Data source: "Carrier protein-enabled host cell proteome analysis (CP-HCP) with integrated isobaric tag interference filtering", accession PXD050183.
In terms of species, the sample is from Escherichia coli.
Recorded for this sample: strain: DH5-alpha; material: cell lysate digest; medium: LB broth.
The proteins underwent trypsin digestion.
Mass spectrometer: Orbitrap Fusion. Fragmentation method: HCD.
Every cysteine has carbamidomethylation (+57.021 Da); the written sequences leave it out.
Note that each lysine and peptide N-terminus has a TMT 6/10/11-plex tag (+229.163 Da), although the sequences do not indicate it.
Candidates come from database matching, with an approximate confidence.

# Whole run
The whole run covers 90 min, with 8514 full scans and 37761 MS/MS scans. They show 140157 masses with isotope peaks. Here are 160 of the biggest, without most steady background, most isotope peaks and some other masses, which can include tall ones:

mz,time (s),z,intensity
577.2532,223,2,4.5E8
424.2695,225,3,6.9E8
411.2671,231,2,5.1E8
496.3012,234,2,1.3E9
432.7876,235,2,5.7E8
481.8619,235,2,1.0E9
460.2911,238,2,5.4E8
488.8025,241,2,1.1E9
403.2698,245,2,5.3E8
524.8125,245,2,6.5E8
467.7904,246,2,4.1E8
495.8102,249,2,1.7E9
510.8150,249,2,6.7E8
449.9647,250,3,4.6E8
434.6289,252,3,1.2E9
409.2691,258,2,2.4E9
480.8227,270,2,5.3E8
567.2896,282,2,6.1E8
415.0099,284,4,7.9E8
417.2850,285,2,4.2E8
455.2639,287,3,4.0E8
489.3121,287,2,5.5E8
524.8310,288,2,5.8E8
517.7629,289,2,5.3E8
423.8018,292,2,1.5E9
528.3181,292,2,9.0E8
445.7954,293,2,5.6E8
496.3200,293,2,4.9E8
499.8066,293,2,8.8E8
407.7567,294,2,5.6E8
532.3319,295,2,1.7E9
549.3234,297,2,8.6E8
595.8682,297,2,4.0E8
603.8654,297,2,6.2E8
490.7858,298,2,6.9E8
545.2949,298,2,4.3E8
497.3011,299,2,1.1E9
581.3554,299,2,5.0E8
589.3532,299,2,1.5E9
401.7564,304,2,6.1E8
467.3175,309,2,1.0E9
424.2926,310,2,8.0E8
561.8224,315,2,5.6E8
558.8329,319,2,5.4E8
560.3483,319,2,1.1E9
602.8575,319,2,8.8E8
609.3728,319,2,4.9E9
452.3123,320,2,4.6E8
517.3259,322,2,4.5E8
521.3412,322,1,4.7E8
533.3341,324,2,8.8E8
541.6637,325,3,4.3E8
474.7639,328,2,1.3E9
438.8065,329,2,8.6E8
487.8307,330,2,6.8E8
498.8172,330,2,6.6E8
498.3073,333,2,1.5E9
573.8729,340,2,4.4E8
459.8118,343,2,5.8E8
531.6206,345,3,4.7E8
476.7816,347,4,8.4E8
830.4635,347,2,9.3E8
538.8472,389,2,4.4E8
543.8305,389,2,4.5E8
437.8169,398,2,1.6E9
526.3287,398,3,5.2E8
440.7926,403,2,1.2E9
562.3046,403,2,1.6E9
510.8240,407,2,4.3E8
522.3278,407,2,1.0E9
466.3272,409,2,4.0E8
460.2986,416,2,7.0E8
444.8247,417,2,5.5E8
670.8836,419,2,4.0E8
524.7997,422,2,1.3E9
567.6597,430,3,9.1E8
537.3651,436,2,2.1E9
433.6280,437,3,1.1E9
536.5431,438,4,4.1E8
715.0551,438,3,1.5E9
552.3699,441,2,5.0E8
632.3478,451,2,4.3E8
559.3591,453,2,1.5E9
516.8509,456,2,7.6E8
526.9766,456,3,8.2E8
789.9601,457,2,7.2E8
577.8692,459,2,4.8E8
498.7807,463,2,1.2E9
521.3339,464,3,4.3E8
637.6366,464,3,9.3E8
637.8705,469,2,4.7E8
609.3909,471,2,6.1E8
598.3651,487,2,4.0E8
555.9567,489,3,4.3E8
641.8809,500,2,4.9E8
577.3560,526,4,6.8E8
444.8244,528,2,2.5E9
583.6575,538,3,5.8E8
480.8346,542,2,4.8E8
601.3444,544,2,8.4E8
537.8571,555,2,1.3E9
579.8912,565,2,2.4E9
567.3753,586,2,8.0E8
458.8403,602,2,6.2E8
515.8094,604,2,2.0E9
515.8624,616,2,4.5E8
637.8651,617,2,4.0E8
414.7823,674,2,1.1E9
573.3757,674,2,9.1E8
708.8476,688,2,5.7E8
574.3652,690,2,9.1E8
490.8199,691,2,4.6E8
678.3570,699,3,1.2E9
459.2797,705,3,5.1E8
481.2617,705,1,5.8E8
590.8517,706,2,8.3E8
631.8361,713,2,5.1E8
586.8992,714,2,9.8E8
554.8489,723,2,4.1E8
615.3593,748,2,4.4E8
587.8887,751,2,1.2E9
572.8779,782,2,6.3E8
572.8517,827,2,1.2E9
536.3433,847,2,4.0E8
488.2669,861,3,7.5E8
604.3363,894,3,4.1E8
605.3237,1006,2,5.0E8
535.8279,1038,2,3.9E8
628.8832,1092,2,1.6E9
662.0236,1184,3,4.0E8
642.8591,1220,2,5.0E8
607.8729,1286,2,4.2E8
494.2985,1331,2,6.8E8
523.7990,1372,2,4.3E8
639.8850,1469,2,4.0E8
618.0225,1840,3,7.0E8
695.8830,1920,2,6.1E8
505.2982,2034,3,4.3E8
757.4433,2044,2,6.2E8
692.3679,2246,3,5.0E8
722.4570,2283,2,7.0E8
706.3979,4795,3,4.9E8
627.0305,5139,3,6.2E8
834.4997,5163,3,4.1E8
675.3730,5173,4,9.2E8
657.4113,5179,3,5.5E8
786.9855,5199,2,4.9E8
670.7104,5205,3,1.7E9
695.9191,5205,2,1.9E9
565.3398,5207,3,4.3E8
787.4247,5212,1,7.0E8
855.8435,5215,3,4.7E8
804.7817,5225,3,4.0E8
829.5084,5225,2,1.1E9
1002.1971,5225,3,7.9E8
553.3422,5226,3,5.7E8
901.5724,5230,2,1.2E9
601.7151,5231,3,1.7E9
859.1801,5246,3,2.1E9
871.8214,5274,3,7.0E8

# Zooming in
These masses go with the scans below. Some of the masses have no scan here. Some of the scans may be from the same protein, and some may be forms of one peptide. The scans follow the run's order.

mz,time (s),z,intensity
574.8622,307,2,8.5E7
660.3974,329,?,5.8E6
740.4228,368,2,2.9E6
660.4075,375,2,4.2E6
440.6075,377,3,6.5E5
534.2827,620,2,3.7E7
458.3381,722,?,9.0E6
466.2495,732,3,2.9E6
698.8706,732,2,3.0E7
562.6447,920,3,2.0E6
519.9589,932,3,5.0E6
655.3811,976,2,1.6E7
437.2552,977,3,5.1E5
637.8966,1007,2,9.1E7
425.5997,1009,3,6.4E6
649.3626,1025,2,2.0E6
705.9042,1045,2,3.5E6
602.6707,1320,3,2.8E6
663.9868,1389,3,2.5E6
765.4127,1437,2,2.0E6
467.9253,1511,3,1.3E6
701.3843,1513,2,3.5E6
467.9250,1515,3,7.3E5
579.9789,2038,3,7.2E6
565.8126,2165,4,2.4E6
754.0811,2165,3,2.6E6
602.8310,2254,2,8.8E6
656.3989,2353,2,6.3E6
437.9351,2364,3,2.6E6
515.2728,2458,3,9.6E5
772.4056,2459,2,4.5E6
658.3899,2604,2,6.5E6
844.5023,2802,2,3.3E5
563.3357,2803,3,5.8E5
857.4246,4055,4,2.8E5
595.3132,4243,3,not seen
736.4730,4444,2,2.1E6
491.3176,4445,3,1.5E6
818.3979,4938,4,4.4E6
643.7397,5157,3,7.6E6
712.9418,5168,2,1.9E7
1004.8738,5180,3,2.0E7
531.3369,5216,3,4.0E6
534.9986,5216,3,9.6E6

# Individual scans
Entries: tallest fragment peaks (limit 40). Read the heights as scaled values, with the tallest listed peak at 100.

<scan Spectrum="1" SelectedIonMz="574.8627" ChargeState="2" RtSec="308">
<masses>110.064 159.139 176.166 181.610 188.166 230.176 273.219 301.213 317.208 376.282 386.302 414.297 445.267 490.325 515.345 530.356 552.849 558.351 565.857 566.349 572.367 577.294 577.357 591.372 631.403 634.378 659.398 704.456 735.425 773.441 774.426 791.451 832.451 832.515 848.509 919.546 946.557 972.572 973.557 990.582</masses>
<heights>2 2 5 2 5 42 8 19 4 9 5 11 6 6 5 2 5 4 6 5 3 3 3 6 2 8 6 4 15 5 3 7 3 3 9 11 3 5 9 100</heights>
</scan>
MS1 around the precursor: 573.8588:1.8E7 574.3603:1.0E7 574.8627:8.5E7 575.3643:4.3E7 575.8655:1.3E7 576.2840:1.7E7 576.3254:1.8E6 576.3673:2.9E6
Fragment matches: 376.282 -> y1 +K | 490.325 -> y2 +N | 577.357 -> y3 +S | 634.378 -> y4 +G | 735.425 -> y5 +T | 848.509 -> y6 +I | 301.213 -> b1 +A | 414.297 -> b2 +I | 515.345 -> b3 +T | 572.367 -> b4 +G | 659.398 -> b5 +S | 773.441 -> b6 +N | 273.219 -> a1 | 386.302 -> a2 | 631.403 -> a5 | 565.857 -> precursor-H2O++ | 566.349 -> precursor-NH3++
First choice: AITGSNK
Estimated confidence: 99%

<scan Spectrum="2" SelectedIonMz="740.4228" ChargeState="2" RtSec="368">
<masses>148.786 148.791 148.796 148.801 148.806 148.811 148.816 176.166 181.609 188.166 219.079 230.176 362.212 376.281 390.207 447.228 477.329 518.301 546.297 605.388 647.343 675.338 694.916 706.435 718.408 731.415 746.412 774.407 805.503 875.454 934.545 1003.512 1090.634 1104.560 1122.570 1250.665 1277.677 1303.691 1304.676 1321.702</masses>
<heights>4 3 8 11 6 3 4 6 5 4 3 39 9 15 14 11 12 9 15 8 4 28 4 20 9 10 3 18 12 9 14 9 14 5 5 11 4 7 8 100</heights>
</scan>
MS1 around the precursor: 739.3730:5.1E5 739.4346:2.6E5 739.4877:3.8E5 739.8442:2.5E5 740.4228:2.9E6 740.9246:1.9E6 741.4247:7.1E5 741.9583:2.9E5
Fragment matches: 376.281 -> y1 +K | 477.329 -> y2 +T | 605.388 -> y3 +Q | 706.435 -> y4 +T | 805.503 -> y5 +V | 934.545 -> y6 +E | 1090.634 -> y8 +GV | 390.207 -> b1 +C | 447.228 -> b2 +G | 546.297 -> b3 +V | 675.338 -> b4 +E | 774.407 -> b5 +V | 875.454 -> b6 +T | 1003.512 -> b7 +Q | 1104.560 -> b8 +T | 362.212 -> a1 | 518.301 -> a3 | 647.343 -> a4 | 746.412 -> a5 | 731.415 -> precursor-H2O++
First choice: CGVEVTQTK
Estimated confidence: 99%

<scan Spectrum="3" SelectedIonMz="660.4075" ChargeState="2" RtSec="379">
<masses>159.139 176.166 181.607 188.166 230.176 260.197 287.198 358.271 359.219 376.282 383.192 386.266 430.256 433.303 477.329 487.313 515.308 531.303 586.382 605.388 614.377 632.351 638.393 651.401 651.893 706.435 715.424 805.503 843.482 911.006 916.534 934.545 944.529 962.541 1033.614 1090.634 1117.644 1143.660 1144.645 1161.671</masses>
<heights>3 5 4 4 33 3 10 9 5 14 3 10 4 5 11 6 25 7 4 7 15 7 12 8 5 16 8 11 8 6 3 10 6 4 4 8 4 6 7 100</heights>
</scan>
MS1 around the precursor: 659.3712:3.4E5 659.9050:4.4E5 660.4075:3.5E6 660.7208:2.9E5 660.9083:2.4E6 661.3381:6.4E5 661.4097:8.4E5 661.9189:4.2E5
Compared with scan 2, this peptide measures about 160.03 Da lighter. The peaks in common include that scan's y1, y2, y3, y4, y5 and y6. Shifted by that mass: that scan's b2 to 287.198 (b1 here), b3 to 386.266 (b2 here), b4 to 515.308 (b3 here), b5 to 614.377 (b4 here), b6 to 715.424 (b5 here).
Fragment matches: 376.282 -> y1 +K | 477.329 -> y2 +T | 605.388 -> y3 +Q | 706.435 -> y4 +T | 805.503 -> y5 +V | 934.545 -> y6 +E | 1033.614 -> y7 +V | 287.198 -> b1 +G | 386.266 -> b2 +V | 515.308 -> b3 +E | 614.377 -> b4 +V | 715.424 -> b5 +T | 843.482 -> b6 +Q | 944.529 -> b7 +T | 916.534 -> y6-H2O | 358.271 -> a2 | 487.313 -> a3 | 586.382 -> a4 | 651.401 -> precursor-H2O++ | 651.893 -> precursor-NH3++
First choice: GVEVTQTK
Estimated confidence: 99%

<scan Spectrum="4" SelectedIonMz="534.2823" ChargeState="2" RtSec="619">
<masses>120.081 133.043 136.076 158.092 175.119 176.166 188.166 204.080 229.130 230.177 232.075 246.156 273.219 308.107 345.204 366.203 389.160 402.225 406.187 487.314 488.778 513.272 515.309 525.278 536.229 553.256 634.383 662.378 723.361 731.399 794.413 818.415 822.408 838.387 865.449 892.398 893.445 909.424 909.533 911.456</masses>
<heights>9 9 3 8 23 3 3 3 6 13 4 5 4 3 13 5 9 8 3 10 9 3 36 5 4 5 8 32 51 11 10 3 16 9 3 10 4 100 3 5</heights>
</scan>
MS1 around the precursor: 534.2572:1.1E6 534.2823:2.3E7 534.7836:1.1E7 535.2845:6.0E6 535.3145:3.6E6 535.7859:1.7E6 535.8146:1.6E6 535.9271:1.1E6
Fragment matches: 175.119 -> y1 +R | 246.156 -> y2 +A | 406.187 -> y3 +C | 553.256 -> y4 +F | 723.361 -> y6 +GL | 345.204 -> b1 +D | 402.225 -> b2 +G | 515.309 -> b3 +L | 662.378 -> b4 +F | 822.408 -> b5 +C | 893.445 -> b6 +A | 158.092 -> y1-NH3 | 229.130 -> y2-NH3 | 389.160 -> y3-NH3 | 536.229 -> y4-NH3 | 487.314 -> a3 | 634.383 -> a4 | 794.413 -> a5 | 865.449 -> a6 | 525.278 -> precursor-H2O++ | 204.080 -> int. CA-CO | 232.075 -> int. CA | 308.107 -> int. FC | 120.081 -> immonium F | 133.043 -> immonium C(cam)
First choice: DGLFCAR
Estimated confidence: 99%

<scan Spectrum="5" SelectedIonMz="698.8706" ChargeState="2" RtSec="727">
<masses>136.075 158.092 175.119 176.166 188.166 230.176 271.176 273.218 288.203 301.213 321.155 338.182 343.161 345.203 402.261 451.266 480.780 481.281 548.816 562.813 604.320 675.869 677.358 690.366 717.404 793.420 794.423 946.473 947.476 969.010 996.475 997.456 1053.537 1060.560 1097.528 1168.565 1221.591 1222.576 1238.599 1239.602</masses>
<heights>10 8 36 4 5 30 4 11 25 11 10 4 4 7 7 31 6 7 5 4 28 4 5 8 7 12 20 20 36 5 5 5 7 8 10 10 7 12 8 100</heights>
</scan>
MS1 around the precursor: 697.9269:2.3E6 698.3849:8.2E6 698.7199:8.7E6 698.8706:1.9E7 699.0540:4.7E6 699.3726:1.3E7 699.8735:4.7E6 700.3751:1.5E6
Fragment matches: 175.119 -> y1 +R | 338.182 -> y2 +Y | 451.266 -> y3 +L | 793.420 -> y6 +LND | 402.261 -> b2 +AT | 604.320 -> b4 +SD | 717.404 -> b5 +L | 946.473 -> b7 +ND | 158.092 -> y1-NH3 | 321.155 -> y2-NH3 | 690.366 -> precursor-NH3++ | 343.161 -> int. DLN | 136.075 -> immonium Y
First choice: ATSDLNDLYR
Estimated confidence: 99%

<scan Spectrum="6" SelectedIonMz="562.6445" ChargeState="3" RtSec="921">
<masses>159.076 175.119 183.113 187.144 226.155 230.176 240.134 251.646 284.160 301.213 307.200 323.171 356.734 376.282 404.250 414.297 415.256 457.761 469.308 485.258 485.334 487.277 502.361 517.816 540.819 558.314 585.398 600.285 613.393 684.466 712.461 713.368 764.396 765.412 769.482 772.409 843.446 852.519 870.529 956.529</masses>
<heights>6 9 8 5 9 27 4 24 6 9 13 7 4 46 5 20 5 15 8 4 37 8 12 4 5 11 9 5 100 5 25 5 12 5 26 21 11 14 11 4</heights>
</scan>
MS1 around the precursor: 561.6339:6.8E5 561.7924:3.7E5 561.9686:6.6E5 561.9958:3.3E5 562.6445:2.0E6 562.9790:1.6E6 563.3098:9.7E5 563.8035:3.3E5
Fragment matches: 175.119 -> y1 +R | 251.646 -> y4++ +NGR | 457.761 -> y8++ | 487.277 -> b2 +QE | 558.314 -> b3 +A | 772.409 -> b5 +VD | 843.446 -> b6 +A | 956.529 -> b7 +L | 485.258 -> y4-NH3 | 600.285 -> y5-NH3 | 713.368 -> y6-NH3
First choice: QEAVDALLDNGRR
Estimated confidence: 99%

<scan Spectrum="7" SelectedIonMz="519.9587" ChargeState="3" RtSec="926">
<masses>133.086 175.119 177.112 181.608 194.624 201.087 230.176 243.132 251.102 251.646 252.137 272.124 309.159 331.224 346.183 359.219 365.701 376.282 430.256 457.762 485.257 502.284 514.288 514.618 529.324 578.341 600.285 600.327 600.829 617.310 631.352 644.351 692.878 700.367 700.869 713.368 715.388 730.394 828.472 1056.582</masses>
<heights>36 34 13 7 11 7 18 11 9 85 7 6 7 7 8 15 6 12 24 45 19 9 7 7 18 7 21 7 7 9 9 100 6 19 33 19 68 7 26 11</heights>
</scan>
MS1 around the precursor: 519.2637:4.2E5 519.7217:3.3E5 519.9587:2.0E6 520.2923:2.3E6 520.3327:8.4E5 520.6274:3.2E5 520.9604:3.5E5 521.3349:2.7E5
Against scan 6, this peptide measures about 128.06 Da lighter. The peaks in common include that scan's y1, y4++ and y8++. Shifted by that mass: that scan's b5 to 644.351 (b4 here), b6 to 715.388 (b5 here), b7 to 828.472 (b6 here).
Fragment matches: 175.119 -> y1 +R | 331.224 -> y2 +R | 194.624 -> y3++ +G | 502.284 -> y4 +N | 251.646 -> y4++ | 617.310 -> y5 +D | 309.159 -> y5++ | 730.394 -> y6 +L | 365.701 -> y6++ | 457.762 -> y8++ +AL | 600.327 -> y11++ +AVD | 644.351 -> b4 | 715.388 -> b5 +A | 828.472 -> b6 +L | 1056.582 -> b8 +LD | 485.257 -> y4-NH3 | 243.132 -> y4-NH3++ | 600.285 -> y5-NH3 | 713.368 -> y6-NH3 | 600.829 -> y11++ iso1
First choice: EAVDALLDNGRR
Estimated confidence: 99%

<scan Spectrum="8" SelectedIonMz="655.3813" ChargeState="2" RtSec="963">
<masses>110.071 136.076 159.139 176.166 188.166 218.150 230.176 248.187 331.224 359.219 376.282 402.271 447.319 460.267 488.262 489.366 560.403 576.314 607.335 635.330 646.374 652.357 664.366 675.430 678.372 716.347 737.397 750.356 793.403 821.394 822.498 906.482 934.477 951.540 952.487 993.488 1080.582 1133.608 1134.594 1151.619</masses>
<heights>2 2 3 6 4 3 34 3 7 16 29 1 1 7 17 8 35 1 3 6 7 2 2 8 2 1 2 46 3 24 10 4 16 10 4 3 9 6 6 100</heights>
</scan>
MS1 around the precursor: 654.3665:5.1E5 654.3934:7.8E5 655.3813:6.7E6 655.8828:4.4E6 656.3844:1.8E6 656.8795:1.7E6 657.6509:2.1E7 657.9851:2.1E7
Fragment matches: 376.282 -> y1 +K | 489.366 -> y2 +I | 560.403 -> y3 +A | 675.430 -> y4 +D | 822.498 -> y5 +F | 951.540 -> y6 +E | 359.219 -> b1 +E | 488.262 -> b2 +E | 635.330 -> b3 +F | 750.356 -> b4 +D | 821.394 -> b5 +A | 934.477 -> b6 +I | 331.224 -> a1 | 460.267 -> a2 | 607.335 -> a3 | 793.403 -> a5 | 906.482 -> a6 | 646.374 -> precursor-H2O++
First choice: EEFDAIK
Estimated confidence: 99%

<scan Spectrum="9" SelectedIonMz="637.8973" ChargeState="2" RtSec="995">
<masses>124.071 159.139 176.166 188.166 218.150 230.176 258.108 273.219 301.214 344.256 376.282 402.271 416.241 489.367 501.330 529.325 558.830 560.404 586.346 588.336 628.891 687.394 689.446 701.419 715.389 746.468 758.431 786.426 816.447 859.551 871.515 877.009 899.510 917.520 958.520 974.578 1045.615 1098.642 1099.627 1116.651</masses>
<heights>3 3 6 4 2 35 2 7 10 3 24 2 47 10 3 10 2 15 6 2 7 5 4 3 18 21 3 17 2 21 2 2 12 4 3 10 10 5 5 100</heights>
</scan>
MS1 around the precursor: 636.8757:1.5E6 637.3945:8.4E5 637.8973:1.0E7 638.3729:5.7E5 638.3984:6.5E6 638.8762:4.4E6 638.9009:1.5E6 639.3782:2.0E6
Fragment matches: 376.282 -> y1 +K | 489.367 -> y2 +L | 560.404 -> y3 +A | 689.446 -> y4 +E | 746.468 -> y5 +G | 529.325 -> b2 +LW | 586.346 -> b3 +G | 715.389 -> b4 +E | 786.426 -> b5 +A | 899.510 -> b6 +L | 501.330 -> a2 | 628.891 -> precursor-H2O++ | 258.108 -> int. GEA
First choice: LWGEALK
Estimated confidence: 85%
Competing matches: WLGEALK (10%)

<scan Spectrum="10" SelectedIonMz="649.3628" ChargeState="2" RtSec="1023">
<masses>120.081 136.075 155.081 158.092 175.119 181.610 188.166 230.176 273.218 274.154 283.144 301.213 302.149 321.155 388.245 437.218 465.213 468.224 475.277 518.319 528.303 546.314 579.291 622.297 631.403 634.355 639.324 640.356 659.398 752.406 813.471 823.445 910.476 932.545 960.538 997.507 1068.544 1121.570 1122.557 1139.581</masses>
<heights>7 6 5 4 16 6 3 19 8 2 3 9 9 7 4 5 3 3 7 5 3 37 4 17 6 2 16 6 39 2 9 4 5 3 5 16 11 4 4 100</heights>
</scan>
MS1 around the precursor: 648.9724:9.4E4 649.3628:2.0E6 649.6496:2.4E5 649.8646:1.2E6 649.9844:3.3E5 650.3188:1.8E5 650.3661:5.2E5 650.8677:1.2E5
Fragment matches: 175.119 -> y1 +R | 639.324 -> y5 | 752.406 -> y6 +I | 823.445 -> y7 +A | 910.476 -> y8 +S | 997.507 -> y9 +S | 301.213 -> b1 +A | 388.245 -> b2 +S | 475.277 -> b3 +S | 546.314 -> b4 +A | 659.398 -> b5 +I | 813.471 -> b7 +PG | 960.538 -> b8 +F | 158.092 -> y1-NH3 | 321.155 -> y2-NH3 | 468.224 -> y3-NH3 | 622.297 -> y5-NH3 | 528.303 -> b4-H2O | 631.403 -> a5 | 932.545 -> a8 | 640.356 -> precursor-H2O++ | 155.081 -> int. PG | 302.149 -> int. PGF | 465.213 -> int. PGFY | 120.081 -> immonium F | 136.075 -> immonium Y
First choice: ASSAIPGFYR
Estimated confidence: 99%

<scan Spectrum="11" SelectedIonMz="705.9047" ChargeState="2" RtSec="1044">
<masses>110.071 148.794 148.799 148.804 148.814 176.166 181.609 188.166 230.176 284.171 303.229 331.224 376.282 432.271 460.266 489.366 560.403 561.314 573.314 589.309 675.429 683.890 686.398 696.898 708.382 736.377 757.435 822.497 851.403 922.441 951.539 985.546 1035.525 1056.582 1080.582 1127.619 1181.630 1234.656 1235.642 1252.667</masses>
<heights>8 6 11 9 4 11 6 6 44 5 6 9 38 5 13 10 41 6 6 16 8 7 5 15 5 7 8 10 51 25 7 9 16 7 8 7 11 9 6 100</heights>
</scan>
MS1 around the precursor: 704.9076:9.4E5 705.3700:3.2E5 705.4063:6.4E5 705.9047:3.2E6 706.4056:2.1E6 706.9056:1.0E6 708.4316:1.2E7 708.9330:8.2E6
Relative to scan 8, the neutral mass is about 101.05 Da heavier. Recurring here: that scan's y1, y2, y3, y4, y5 and y6. Moved by the same mass: scan 8's b1 to 460.266 (b2 here), b2 to 589.309 (b3 here), b3 to 736.377 (b4 here), b4 to 851.403 (b5 here), b5 to 922.441 (b6 here).
Fragment matches: 376.282 -> y1 +K | 489.366 -> y2 +I | 560.403 -> y3 +A | 675.429 -> y4 +D | 822.497 -> y5 +F | 951.539 -> y6 +E | 1080.582 -> y7 +E | 331.224 -> b1 +T | 460.266 -> b2 +E | 589.309 -> b3 +E | 736.377 -> b4 +F | 851.403 -> b5 +D | 922.441 -> b6 +A | 1035.525 -> b7 +I | 303.229 -> a1 | 432.271 -> a2 | 561.314 -> a3 | 708.382 -> a4 | 696.898 -> precursor-H2O++
First choice: TEEFDAIK
Estimated confidence: 99%

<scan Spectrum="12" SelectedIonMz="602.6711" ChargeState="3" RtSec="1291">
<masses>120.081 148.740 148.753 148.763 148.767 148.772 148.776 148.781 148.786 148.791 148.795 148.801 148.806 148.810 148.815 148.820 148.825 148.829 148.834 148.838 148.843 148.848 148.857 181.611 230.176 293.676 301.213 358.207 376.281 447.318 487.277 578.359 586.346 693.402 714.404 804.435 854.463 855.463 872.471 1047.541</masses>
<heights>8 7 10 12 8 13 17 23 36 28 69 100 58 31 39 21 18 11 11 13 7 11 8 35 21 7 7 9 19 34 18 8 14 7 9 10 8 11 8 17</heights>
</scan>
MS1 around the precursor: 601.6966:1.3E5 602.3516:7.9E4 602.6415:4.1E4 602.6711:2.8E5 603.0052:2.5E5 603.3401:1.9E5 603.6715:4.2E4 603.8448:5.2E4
Fragment matches: 376.281 -> y1 +K | 447.318 -> y2 +A | 578.359 -> y3 +M | 487.277 -> b2 +EQ | 586.346 -> b3 +V | 714.404 -> b4 +Q | 872.471 -> b6 +AS | 854.463 -> b6-H2O
First choice: EQVQASLENMAK
Estimated confidence: 90%

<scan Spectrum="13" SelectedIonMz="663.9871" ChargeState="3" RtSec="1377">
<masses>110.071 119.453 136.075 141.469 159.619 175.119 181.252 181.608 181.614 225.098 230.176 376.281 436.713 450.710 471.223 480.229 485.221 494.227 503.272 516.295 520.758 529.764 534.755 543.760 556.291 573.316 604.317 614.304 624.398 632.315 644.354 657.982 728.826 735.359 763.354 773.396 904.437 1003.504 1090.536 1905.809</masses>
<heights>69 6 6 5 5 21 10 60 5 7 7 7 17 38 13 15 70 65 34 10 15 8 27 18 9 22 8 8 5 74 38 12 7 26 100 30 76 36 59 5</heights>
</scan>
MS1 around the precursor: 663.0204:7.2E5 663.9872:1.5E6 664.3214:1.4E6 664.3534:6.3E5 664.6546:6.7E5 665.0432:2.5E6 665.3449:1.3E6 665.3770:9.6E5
Fragment matches: 175.119 -> y1 +R | 516.295 -> y4 +PML | 573.316 -> y5 +G | 644.354 -> y6 +A | 773.396 -> y7 +E | 904.437 -> y8 +M | 1003.504 -> y9 +V | 1090.536 -> y10 +S | 614.304 -> y11++ +H | 503.272 -> b3 +TGD | 632.315 -> b4 +E | 763.354 -> b5 +M | 450.710 -> b6++ +H | 494.227 -> b7++ +S | 543.760 -> b8++ +V | 556.291 -> y5-NH3 | 485.221 -> b7-H2O++ | 534.755 -> b8-H2O++ | 728.826 -> b12-H2O++ | 604.317 -> a4 | 657.982 -> precursor-H2O+++ | 225.098 -> int. HS | 110.071 -> immonium H
First choice: TGDEMHSVMEAGPMLR
Estimated confidence: 99%

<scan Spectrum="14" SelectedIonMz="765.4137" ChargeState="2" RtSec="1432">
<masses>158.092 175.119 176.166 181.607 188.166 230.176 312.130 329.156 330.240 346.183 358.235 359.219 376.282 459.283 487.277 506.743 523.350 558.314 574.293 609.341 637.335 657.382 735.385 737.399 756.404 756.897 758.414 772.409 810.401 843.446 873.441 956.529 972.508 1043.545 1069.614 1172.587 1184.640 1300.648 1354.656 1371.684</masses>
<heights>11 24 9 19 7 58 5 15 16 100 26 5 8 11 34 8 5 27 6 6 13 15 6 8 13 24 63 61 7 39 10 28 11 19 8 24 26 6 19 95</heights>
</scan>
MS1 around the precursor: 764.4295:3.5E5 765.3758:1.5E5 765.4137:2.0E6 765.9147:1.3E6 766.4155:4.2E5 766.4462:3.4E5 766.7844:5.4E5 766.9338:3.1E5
Compared with scan 6, the neutral mass is about 156.10 Da lighter. Shared peaks include scan 6's b2, b3, b5, b6, b7 and y1.
Fragment matches: 175.119 -> y1 +R | 346.183 -> y3 +NG | 574.293 -> y5 +LD | 758.414 -> y7 +AL | 873.441 -> y8 +D | 972.508 -> y9 +V | 1043.545 -> y10 +A | 1172.587 -> y11 +E | 358.235 -> b1 +Q | 487.277 -> b2 +E | 558.314 -> b3 +A | 657.382 -> b4 +V | 772.409 -> b5 +D | 843.446 -> b6 +A | 956.529 -> b7 +L | 1069.614 -> b8 +L | 1184.640 -> b9 +D | 158.092 -> y1-NH3 | 329.156 -> y3-NH3 | 330.240 -> a1 | 459.283 -> a2 | 756.404 -> precursor-H2O++ | 756.897 -> precursor-NH3++
First choice: QEAVDALLDNGR
Estimated confidence: 99%

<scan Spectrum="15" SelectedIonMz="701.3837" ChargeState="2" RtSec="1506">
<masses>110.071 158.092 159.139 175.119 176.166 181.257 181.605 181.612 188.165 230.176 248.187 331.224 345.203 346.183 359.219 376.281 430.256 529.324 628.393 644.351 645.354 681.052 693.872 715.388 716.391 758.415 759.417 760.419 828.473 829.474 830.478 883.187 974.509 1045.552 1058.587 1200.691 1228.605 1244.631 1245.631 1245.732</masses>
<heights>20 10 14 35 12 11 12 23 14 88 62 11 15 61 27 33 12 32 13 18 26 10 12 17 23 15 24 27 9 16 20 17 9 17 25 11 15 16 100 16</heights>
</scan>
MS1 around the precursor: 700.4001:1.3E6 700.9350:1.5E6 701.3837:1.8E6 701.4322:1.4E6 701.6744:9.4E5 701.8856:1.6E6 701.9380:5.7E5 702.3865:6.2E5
Relative to scan 14, this peptide measures about 128.06 Da lighter. Recurring here: scan 14's y1, y3 and y7. Moved by the same mass: that scan's b2 to 359.219 (b1 here), b3 to 430.256 (b2 here), b4 to 529.324 (b3 here), b5 to 644.351 (b4 here), b6 to 715.388 (b5 here).
Fragment matches: 175.119 -> y1 +R | 346.183 -> y3 +NG | 758.415 -> y7 | 359.219 -> b1 +E | 430.256 -> b2 +A | 529.324 -> b3 +V | 644.351 -> b4 +D | 715.388 -> b5 +A | 828.473 -> b6 +L | 158.092 -> y1-NH3 | 331.224 -> a1
First choice: EAVDALLDNGR
Estimated confidence: 99%

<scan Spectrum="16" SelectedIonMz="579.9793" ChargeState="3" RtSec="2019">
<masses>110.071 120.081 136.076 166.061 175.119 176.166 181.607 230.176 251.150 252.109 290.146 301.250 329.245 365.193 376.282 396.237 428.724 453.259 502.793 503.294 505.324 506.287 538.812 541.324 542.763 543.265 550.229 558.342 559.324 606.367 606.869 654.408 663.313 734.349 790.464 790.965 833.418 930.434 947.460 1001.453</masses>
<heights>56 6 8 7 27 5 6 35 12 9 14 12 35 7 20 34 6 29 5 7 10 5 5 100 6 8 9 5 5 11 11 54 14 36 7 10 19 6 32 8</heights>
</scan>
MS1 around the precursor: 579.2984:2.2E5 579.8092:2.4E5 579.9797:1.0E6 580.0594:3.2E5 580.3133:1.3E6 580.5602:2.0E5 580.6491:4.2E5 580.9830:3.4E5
Fragment matches: 175.119 -> y1 +R | 290.146 -> y2 +D | 550.229 -> y4 +ME | 663.313 -> y5 +L | 734.349 -> y6 +A | 833.418 -> y7 +V | 947.460 -> y8 +N | 542.763 -> y9++ +H | 654.408 -> b4 | 396.237 -> b5++ +H | 453.259 -> b6++ +N | 502.793 -> b7++ +V | 930.434 -> y8-NH3 | 251.150 -> int. IH | 252.109 -> int. HN | 365.193 -> int. IHN | 110.071 -> immonium H | 543.265 -> y9++ iso1
First choice: VPDIHNVALMEDR
Estimated confidence: 99%

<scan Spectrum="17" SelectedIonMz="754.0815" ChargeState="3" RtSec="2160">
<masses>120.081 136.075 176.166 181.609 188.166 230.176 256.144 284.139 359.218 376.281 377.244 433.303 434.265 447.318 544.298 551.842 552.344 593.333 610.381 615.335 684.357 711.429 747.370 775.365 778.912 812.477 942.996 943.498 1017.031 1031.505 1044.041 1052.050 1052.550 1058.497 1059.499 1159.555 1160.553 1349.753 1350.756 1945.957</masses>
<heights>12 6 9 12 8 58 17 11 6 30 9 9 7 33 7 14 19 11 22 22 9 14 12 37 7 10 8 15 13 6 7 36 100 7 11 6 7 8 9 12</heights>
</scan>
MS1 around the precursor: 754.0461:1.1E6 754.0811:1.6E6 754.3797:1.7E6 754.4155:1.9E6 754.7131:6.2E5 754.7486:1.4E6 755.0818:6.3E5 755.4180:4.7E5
Fragment matches: 376.281 -> y1 +K | 433.303 -> y2 +G | 593.333 -> y3 +C | 377.244 -> b1 +F | 434.265 -> b2 +G | 551.842 -> b6++ | 942.996 -> b12++ | 120.081 -> immonium F | 136.075 -> immonium Y | 552.344 -> b6++ iso1 | 943.498 -> b12++ iso1
First choice: FGPVKDYECLCGK
Estimated confidence: 85%

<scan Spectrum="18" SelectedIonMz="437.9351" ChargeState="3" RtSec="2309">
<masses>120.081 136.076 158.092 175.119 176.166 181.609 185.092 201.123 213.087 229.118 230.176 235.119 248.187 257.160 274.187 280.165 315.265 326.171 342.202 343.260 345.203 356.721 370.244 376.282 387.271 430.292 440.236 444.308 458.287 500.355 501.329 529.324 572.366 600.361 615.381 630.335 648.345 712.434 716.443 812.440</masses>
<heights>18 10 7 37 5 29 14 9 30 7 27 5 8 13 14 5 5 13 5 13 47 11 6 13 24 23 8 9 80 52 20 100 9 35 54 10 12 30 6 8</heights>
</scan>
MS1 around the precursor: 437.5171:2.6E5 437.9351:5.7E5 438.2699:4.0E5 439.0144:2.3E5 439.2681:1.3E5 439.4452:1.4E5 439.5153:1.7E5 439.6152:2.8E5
Fragment matches: 175.119 -> y1 +R | 274.187 -> y2 +V | 387.271 -> y3 +I | 500.355 -> y4 +I | 615.381 -> y5 +D | 712.434 -> y6 +P | 356.721 -> y6++ | 600.361 -> b4 | 812.440 -> b6 +PD | 158.092 -> y1-NH3 | 257.160 -> y2-NH3 | 370.244 -> y3-NH3 | 185.092 -> int. PD-CO | 201.123 -> int. DI-CO | 213.087 -> int. PD | 229.118 -> int. DI | 326.171 -> int. PDI | 342.202 -> int. DII
First choice: DLAAPDIIVR
Estimated confidence: 99%

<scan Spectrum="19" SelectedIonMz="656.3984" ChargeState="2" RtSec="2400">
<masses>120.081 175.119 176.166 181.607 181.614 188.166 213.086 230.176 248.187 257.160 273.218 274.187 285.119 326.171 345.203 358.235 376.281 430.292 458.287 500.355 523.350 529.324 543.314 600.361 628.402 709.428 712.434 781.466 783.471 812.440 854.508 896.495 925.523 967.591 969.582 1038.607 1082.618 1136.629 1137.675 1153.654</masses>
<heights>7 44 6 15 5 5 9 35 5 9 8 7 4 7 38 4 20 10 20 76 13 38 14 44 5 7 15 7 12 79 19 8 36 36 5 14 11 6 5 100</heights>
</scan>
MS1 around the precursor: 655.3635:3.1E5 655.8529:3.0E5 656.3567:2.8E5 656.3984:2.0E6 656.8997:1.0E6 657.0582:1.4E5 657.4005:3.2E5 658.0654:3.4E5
The same neutral mass as scan 18, at another charge, but 2 min later. Shared peaks include scan 18's b4, b6, y1, y2, y4 and y6.
Fragment matches: 175.119 -> y1 +R | 274.187 -> y2 +V | 500.355 -> y4 +II | 712.434 -> y6 +PD | 783.471 -> y7 +A | 854.508 -> y8 +A | 967.591 -> y9 +L | 345.203 -> b1 +D | 458.287 -> b2 +L | 529.324 -> b3 +A | 600.361 -> b4 +A | 812.440 -> b6 +PD | 925.523 -> b7 +I | 1038.607 -> b8 +I | 1137.675 -> b9 +V | 257.160 -> y2-NH3 | 430.292 -> a2 | 213.086 -> int. PD | 326.171 -> int. PDI
First choice: DLAAPDIIVR
Estimated confidence: 99%

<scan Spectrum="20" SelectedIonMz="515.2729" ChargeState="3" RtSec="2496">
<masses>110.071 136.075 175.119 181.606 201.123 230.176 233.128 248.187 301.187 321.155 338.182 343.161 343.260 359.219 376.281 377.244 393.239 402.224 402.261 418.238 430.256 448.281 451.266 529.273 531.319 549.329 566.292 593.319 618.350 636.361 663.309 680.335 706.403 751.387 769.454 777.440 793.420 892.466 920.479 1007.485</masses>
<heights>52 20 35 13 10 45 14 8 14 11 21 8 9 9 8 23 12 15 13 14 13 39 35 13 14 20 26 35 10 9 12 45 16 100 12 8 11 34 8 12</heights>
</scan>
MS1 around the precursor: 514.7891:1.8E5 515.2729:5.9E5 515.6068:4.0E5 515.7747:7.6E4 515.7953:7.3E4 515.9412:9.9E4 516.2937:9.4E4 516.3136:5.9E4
Relative to scan 5, this peptide measures about 147.07 Da heavier. The peaks in common include scan 5's y1, y2, y3 and y6. Moved by the same mass: that scan's b4 to 751.387 (b5 here).
Fragment matches: 175.119 -> y1 +R | 338.182 -> y2 +Y | 451.266 -> y3 +L | 566.292 -> y4 +D | 680.335 -> y5 +N | 793.420 -> y6 +L | 636.361 -> b4 | 751.387 -> b5 +D | 321.155 -> y2-NH3 | 663.309 -> y5-NH3 | 618.350 -> b4-H2O | 343.161 -> int. DLN | 136.075 -> immonium Y
First choice: FATSDLNDLYR
Estimated confidence: 99%

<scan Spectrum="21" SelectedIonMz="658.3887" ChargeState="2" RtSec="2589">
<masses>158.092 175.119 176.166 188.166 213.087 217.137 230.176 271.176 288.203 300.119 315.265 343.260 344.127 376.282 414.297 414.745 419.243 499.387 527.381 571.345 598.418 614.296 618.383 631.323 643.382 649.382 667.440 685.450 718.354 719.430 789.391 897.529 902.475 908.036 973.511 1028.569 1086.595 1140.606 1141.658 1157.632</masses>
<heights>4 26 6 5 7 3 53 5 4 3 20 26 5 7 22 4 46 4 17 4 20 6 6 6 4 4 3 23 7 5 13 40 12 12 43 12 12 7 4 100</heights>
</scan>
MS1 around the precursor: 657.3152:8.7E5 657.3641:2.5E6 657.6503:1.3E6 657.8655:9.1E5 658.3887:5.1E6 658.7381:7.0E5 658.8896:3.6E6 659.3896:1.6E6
Fragment matches: 175.119 -> y1 +R | 288.203 -> y2 +I | 419.243 -> y3 +M | 631.323 -> y5 +PD | 718.354 -> y6 +S | 789.391 -> y7 +A | 902.475 -> y8 +L | 973.511 -> y9 +A | 343.260 -> b1 +I | 414.297 -> b2 +A | 527.381 -> b3 +L | 598.418 -> b4 +A | 685.450 -> b5 +S | 897.529 -> b7 +PD | 1028.569 -> b8 +M | 1141.658 -> b9 +I | 158.092 -> y1-NH3 | 271.176 -> y2-NH3 | 614.296 -> y5-NH3 | 667.440 -> b5-H2O | 315.265 -> a1 | 499.387 -> a3 | 649.382 -> precursor-H2O++ | 213.087 -> int. PD | 300.119 -> int. SPD | 344.127 -> int. PDM
First choice: IALASPDMIR
Estimated confidence: 99%

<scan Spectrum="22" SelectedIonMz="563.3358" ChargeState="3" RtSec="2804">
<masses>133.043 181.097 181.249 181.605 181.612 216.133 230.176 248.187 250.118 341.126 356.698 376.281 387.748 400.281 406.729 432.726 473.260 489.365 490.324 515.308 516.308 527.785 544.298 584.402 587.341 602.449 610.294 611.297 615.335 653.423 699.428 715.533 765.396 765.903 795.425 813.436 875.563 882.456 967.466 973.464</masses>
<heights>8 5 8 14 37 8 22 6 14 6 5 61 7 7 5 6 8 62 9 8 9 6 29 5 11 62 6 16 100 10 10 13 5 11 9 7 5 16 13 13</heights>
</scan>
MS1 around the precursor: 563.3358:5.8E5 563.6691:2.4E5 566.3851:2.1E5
Fragment matches: 376.281 -> y1 +K | 489.365 -> y2 +L | 602.449 -> y3 +L | 715.533 -> y4 +I | 875.563 -> y5 +C | 473.260 -> b3 +GDA | 544.298 -> b4 +A | 615.335 -> b5 +A | 813.436 -> b7 +PT | 973.464 -> b8 +C | 795.425 -> b7-H2O | 587.341 -> a5 | 133.043 -> immonium C(cam)
First choice: GDAAAPTCILLK
Estimated confidence: 99%

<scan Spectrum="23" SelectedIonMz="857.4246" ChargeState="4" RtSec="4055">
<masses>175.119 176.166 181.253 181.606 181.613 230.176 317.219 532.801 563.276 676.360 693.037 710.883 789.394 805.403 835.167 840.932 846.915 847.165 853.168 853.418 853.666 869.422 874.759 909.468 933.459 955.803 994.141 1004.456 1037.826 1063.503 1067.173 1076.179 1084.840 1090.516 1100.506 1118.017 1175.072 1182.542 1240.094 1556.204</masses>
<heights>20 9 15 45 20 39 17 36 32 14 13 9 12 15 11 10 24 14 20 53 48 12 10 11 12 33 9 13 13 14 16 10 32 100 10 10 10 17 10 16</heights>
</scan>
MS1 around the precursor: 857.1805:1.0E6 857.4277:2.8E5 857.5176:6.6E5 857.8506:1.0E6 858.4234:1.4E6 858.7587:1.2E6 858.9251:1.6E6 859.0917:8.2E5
Fragment matches: 175.119 -> y1 +R | 317.219 -> y3++ +TK | 532.801 -> y7++ | 710.883 -> y10++ +LNE | 874.759 -> y19+++ | 563.276 -> b3 +SMD | 676.360 -> b4 +L | 805.403 -> b5 +E | 933.459 -> b6 +Q | 1084.840 -> b23+++ | 909.468 -> y13-NH3++ | 853.168 -> precursor-NH3++++ | 853.418 -> precursor-NH3++++ iso1 | 853.666 -> precursor-NH3++++ iso2
First choice: SMDLEQECEQLREELNETNSETKR
Estimated confidence: 90%

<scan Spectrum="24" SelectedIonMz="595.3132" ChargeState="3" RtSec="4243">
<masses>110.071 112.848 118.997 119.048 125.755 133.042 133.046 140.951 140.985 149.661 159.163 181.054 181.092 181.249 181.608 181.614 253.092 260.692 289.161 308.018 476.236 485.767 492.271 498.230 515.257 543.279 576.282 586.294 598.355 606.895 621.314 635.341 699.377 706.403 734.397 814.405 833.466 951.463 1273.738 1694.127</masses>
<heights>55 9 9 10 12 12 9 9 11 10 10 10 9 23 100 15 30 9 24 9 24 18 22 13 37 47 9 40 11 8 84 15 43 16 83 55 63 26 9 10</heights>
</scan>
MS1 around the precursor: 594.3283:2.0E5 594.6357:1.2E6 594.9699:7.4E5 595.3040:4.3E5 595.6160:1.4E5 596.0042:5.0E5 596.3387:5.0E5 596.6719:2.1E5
Fragment matches: 289.161 -> y2 +NR | 515.257 -> y4 +PE | 586.294 -> y5 +A | 699.377 -> y6 +L | 814.405 -> y7 +D | 951.463 -> y8 +H | 476.236 -> y8++ | 492.271 -> b2 +FD | 621.314 -> b3 +E | 734.397 -> b4 +I | 833.466 -> b5 +V | 485.767 -> b6++ +H | 543.279 -> b7++ +D | 635.341 -> b9++ +LA | 498.230 -> y4-NH3 | 706.403 -> a4 | 253.092 -> int. HD | 110.071 -> immonium H
First choice: FDEIVHDLAPENR
Estimated confidence: 99%

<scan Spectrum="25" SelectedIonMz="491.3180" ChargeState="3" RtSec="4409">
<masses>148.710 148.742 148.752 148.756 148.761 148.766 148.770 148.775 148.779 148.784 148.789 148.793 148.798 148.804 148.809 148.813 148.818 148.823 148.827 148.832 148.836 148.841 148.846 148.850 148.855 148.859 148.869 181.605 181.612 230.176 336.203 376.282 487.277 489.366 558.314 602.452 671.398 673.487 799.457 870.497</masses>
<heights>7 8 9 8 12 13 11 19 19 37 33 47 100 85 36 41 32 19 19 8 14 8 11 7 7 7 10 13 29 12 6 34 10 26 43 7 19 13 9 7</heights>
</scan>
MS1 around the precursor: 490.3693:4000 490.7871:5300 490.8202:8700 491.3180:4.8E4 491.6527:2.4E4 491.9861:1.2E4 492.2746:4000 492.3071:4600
Fragment matches: 376.282 -> y1 +K | 489.366 -> y2 +L | 602.452 -> y3 +L | 673.487 -> y4 +A | 487.277 -> b3 +GAE | 558.314 -> b4 +A | 671.398 -> b5 +I | 799.457 -> b6 +Q | 870.497 -> b7 +A
First choice: GAEAIQALLK
Estimated confidence: 99%

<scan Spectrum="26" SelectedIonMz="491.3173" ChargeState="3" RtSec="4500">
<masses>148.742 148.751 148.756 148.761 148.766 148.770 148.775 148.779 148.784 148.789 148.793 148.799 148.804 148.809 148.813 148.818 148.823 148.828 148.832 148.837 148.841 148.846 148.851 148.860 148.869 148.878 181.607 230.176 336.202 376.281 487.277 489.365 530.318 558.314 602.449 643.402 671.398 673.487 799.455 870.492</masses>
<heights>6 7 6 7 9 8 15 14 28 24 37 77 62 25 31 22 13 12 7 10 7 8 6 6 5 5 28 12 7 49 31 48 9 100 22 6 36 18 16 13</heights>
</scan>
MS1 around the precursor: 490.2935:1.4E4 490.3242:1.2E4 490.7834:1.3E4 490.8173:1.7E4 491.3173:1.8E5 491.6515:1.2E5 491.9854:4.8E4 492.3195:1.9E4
The same precursor as scan 25, but 2 min later. The peaks in common include that scan's b4, b5, b6, b7, y1, y2, y3 and y4.
Fragment matches: 376.281 -> y1 +K | 489.365 -> y2 +L | 602.449 -> y3 +L | 673.487 -> y4 +A | 487.277 -> b3 +GAE | 558.314 -> b4 +A | 671.398 -> b5 +I | 799.455 -> b6 +Q | 870.492 -> b7 +A | 530.318 -> a4 | 643.402 -> a5
First choice: GAEAIQALLK
Estimated confidence: 99%

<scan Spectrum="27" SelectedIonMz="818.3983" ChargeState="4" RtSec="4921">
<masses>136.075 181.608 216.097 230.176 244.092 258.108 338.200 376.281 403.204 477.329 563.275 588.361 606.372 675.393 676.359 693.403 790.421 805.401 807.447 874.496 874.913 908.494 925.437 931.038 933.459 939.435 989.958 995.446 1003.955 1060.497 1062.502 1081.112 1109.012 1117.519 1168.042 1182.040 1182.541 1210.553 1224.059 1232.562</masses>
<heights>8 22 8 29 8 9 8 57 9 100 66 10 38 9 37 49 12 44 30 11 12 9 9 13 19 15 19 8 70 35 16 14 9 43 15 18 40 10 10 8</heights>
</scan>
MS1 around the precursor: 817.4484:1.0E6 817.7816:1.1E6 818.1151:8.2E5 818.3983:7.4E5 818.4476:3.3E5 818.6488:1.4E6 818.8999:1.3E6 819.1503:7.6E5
Against scan 23, this peptide measures about 156.11 Da lighter. Recurring here: that scan's b3, b4, b5 and b6.
Fragment matches: 376.281 -> y1 +K | 477.329 -> y2 +T | 606.372 -> y3 +E | 693.403 -> y4 +S | 807.447 -> y5 +N | 908.494 -> y6 +T | 563.275 -> b3 +SMD | 676.359 -> b4 +L | 805.401 -> b5 +E | 933.459 -> b6 +Q | 1062.502 -> b7 +E | 874.913 -> b12++ | 939.435 -> b13++ +E | 1003.955 -> b14++ +E | 1060.497 -> b15++ +L | 1117.519 -> b16++ +N | 1182.040 -> b17++ +E | 1232.562 -> b18++ +T | 588.361 -> y3-H2O | 675.393 -> y4-H2O | 338.200 -> y4-H2O++ | 790.421 -> y5-NH3 | 995.446 -> b14-NH3++ | 1109.012 -> b16-NH3++ | 1224.059 -> b18-NH3++ | 216.097 -> int. TN | 244.092 -> int. NE | 258.108 -> int. EQ | 1182.541 -> b17++ iso1
First choice: SMDLEQECEQLREELNETNSETK
Estimated confidence: 99%

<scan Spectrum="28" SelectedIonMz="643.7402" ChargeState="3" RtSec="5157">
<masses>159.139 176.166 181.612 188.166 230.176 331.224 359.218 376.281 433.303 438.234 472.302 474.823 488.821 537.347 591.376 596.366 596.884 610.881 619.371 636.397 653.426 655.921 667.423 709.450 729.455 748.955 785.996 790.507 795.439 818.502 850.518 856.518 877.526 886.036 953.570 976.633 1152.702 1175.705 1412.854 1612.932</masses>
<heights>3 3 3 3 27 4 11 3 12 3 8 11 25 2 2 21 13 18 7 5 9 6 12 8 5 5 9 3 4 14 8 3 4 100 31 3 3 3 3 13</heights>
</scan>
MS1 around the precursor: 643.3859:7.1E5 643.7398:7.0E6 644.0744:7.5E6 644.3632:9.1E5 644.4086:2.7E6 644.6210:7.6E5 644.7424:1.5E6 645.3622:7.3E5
Fragment matches: 376.281 -> y1 +K | 433.303 -> y2 +G | 596.366 -> y3 +Y | 709.450 -> y4 +I | 856.518 -> y5 +F | 953.570 -> y6 +P | 655.921 -> y7++ +K | 729.455 -> y8++ +F | 785.996 -> y9++ +L | 359.218 -> b1 +E | 472.302 -> b2 +L | 619.371 -> b3 +F | 976.633 -> b4 +K | 488.821 -> b4++ | 537.347 -> b5++ +P | 610.881 -> b6++ +F | 667.423 -> b7++ +I | 748.955 -> b8++ +Y | 331.224 -> a1 | 591.376 -> a3
First choice: ELFKPFIYGK
Estimated confidence: 99%

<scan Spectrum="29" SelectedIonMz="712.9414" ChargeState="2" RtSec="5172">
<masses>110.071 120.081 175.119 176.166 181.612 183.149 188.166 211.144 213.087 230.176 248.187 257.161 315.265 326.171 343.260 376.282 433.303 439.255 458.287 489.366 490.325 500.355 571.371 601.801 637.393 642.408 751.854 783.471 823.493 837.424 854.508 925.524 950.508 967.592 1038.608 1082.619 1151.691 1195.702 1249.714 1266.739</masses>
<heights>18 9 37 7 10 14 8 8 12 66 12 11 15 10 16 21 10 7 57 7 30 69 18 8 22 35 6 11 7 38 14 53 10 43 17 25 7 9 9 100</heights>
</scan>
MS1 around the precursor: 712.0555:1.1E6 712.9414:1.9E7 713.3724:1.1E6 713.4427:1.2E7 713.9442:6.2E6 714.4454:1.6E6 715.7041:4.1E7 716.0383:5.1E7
Against scan 18, this peptide measures about 113.08 Da heavier. The peaks in common include scan 18's y1 and y4. Moved by the same mass: scan 18's b6 to 925.524 (b7 here).
Fragment matches: 175.119 -> y1 +R | 500.355 -> y4 +IIV | 783.471 -> y7 +APD | 854.508 -> y8 +A | 967.592 -> y9 +L | 1082.619 -> y10 +D | 343.260 -> b1 +L | 458.287 -> b2 +D | 571.371 -> b3 +L | 642.408 -> b4 +A | 925.524 -> b7 +APD | 1038.608 -> b8 +I | 1151.691 -> b9 +I | 257.161 -> y2-NH3 | 315.265 -> a1 | 213.087 -> int. PD | 326.171 -> int. PDI | 439.255 -> int. PDII
First choice: LDLAAPDIIVR
Estimated confidence: 99%

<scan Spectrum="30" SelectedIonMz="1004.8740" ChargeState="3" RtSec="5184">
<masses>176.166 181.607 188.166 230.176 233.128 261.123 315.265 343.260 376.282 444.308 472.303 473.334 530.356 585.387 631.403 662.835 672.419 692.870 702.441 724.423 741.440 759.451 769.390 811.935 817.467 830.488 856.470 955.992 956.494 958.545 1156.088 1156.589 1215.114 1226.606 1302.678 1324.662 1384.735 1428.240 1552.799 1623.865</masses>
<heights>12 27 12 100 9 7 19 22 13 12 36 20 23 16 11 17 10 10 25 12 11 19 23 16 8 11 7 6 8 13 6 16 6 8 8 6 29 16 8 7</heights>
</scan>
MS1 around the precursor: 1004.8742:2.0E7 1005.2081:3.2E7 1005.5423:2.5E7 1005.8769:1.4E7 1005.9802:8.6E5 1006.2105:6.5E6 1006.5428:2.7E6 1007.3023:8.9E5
Fragment matches: 811.935 -> y11++ | 343.260 -> b1 +I | 472.303 -> b2 +E | 817.467 -> b5 +TML | 856.470 -> b6-H2O | 315.265 -> a1 | 444.308 -> a2
First choice: IETMLGMAPNTLKMGIM(+15.99)DEERR via the M+2 peak
Estimated confidence: 30%
Competing matches: IETMLGMAPNTLKM(+15.99)GIMDEERR via the M+2 peak (20%); IETMLGM(+15.99)APNTLKMGIMDEERR via the M+2 peak (5%)

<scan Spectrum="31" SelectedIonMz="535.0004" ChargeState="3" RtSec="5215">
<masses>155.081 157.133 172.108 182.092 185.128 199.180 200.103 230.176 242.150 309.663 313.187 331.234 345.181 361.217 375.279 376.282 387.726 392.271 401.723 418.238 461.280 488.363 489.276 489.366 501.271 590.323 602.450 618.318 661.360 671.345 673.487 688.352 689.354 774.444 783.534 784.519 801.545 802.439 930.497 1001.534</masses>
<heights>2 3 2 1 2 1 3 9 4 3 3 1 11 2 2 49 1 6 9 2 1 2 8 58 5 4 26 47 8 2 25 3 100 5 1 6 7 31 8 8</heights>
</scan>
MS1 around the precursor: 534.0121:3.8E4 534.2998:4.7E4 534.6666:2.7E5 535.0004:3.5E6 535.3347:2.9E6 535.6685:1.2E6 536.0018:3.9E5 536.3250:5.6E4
Relative to scan 25, this peptide measures about 131.05 Da heavier. The peaks in common include scan 25's y1, y2, y3 and y4. Shifted by that mass: that scan's b3 to 618.318 (b4 here), b4 to 689.354 (b5 here), b5 to 802.439 (b6 here), b6 to 930.497 (b7 here), b7 to 1001.534 (b8 here).
Fragment matches: 376.282 -> y1 +K | 489.366 -> y2 +L | 602.450 -> y3 +L | 673.487 -> y4 +A | 801.545 -> y5 +Q | 361.217 -> b1 +M | 418.238 -> b2 +G | 489.276 -> b3 +A | 618.318 -> b4 +E | 689.354 -> b5 +A | 802.439 -> b6 +I | 930.497 -> b7 +Q | 1001.534 -> b8 +A | 784.519 -> y5-NH3 | 671.345 -> b5-H2O | 461.280 -> a3 | 590.323 -> a4 | 661.360 -> a5 | 774.444 -> a6 | 157.133 -> int. AI-CO | 172.108 -> int. QA-CO | 185.128 -> int. AI | 200.103 -> int. QA
First choice: MGAEAIQALLK
Estimated confidence: 99%

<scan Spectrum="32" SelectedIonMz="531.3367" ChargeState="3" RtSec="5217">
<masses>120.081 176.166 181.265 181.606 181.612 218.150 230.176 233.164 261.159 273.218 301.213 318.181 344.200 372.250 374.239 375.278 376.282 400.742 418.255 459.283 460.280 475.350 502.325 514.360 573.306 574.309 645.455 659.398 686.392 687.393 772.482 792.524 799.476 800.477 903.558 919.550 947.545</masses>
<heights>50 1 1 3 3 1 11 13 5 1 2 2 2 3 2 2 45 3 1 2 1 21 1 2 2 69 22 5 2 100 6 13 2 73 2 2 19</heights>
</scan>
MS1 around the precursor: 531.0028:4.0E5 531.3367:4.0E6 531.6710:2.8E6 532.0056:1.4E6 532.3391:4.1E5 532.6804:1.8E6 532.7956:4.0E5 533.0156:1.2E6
Fragment matches: 376.282 -> y1 +K | 475.350 -> y2 +V | 645.455 -> y4 +LG | 792.524 -> y5 +F | 301.213 -> b1 +A | 372.250 -> b2 +A | 459.283 -> b3 +S | 574.309 -> b4 +D | 687.393 -> b5 +L | 800.477 -> b6 +I | 947.545 -> b7 +F | 514.360 -> y3-H2O | 273.218 -> a1 | 659.398 -> a5 | 772.482 -> a6 | 919.550 -> a7 | 120.081 -> immonium F
First choice: AASDLIFLGVK
Estimated confidence: 99%

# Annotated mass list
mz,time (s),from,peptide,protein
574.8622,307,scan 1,AITGSNK,rpoC
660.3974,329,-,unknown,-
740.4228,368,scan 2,CGVEVTQTK,rpoC
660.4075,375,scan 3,GVEVTQTK,rpoC
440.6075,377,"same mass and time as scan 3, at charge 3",GVEVTQTK,rpoC
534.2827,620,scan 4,DGLFCAR,rpoC
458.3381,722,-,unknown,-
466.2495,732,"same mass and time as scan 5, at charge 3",ATSDLNDLYR,rpoC
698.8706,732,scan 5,ATSDLNDLYR,rpoC
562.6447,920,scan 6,QEAVDALLDNGRR,rpoC
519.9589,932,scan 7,EAVDALLDNGRR,rpoC
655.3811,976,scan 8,EEFDAIK,rpoC
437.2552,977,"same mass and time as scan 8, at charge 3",EEFDAIK,rpoC
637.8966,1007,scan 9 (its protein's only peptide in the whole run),LWGEALK,acpS (rests on one peptide)
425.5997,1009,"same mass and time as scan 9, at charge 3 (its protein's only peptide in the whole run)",LWGEALK,acpS (rests on one peptide)
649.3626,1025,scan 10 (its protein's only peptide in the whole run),ASSAIPGFYR,yjjU (rests on one peptide)
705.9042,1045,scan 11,TEEFDAIK,rpoC
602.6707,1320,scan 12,EQVQASLENMAK,glcB
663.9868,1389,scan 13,TGDEMHSVMEAGPMLR,glcB
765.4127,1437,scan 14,QEAVDALLDNGR,rpoC
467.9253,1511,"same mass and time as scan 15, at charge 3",EAVDALLDNGR,rpoC
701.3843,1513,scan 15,EAVDALLDNGR,rpoC
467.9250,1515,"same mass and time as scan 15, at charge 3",EAVDALLDNGR,rpoC
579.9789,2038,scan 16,VPDIHNVALMEDR,glcB
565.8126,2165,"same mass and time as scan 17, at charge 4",FGPVKDYECLCGK,rpoC
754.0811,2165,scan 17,FGPVKDYECLCGK,rpoC
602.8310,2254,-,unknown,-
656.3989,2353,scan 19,DLAAPDIIVR,rpoC
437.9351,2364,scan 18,DLAAPDIIVR,rpoC
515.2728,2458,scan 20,FATSDLNDLYR,rpoC
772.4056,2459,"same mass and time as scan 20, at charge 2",FATSDLNDLYR,rpoC
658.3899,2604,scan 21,IALASPDMIR,rpoC
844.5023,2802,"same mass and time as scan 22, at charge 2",GDAAAPTCILLK,glcB
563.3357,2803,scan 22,GDAAAPTCILLK,glcB
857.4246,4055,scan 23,SMDLEQECEQLREELNETNSETKR,rpoC
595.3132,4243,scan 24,FDEIVHDLAPENR,glcB
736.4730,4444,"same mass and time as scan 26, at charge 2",GAEAIQALLK,rpoC
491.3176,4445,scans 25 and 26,GAEAIQALLK,rpoC
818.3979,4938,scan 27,SMDLEQECEQLREELNETNSETK,rpoC
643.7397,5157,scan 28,ELFKPFIYGK,rpoC
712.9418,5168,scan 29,LDLAAPDIIVR,rpoC
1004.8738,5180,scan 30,IETMLGMAPNTLKMGIM(+15.99)DEERR via the M+2 peak (only a guess),"glcB, if the peptide is right"
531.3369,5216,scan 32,AASDLIFLGVK,glcB
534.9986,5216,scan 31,MGAEAIQALLK,rpoC

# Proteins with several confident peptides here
- Scans 1, 2, 3, 4, 5, 6, 7, 8, 11, 14, 15, 17, 18, 19, 20, 21, 23, 25, 26, 27, 28, 29 and 31: 21 peptides of DNA-directed RNA polymerase subunit beta' (rpoC, P0A8T8). These scans cover residues 14-31, 54-60, 62-74, 88-96, 180-214, 260-270, 283-293, 300-312, 315-321 and 375-384 of its 1407 residues.
- Scans 12, 13, 16, 22, 24 and 32: 6 peptides of Malate synthase G (glcB, P37330). These scans cover residues 39-51, 221-232, 457-472, 620-632, 654-665 and 692-702 of its 723 residues. Scan 30 may belong here too.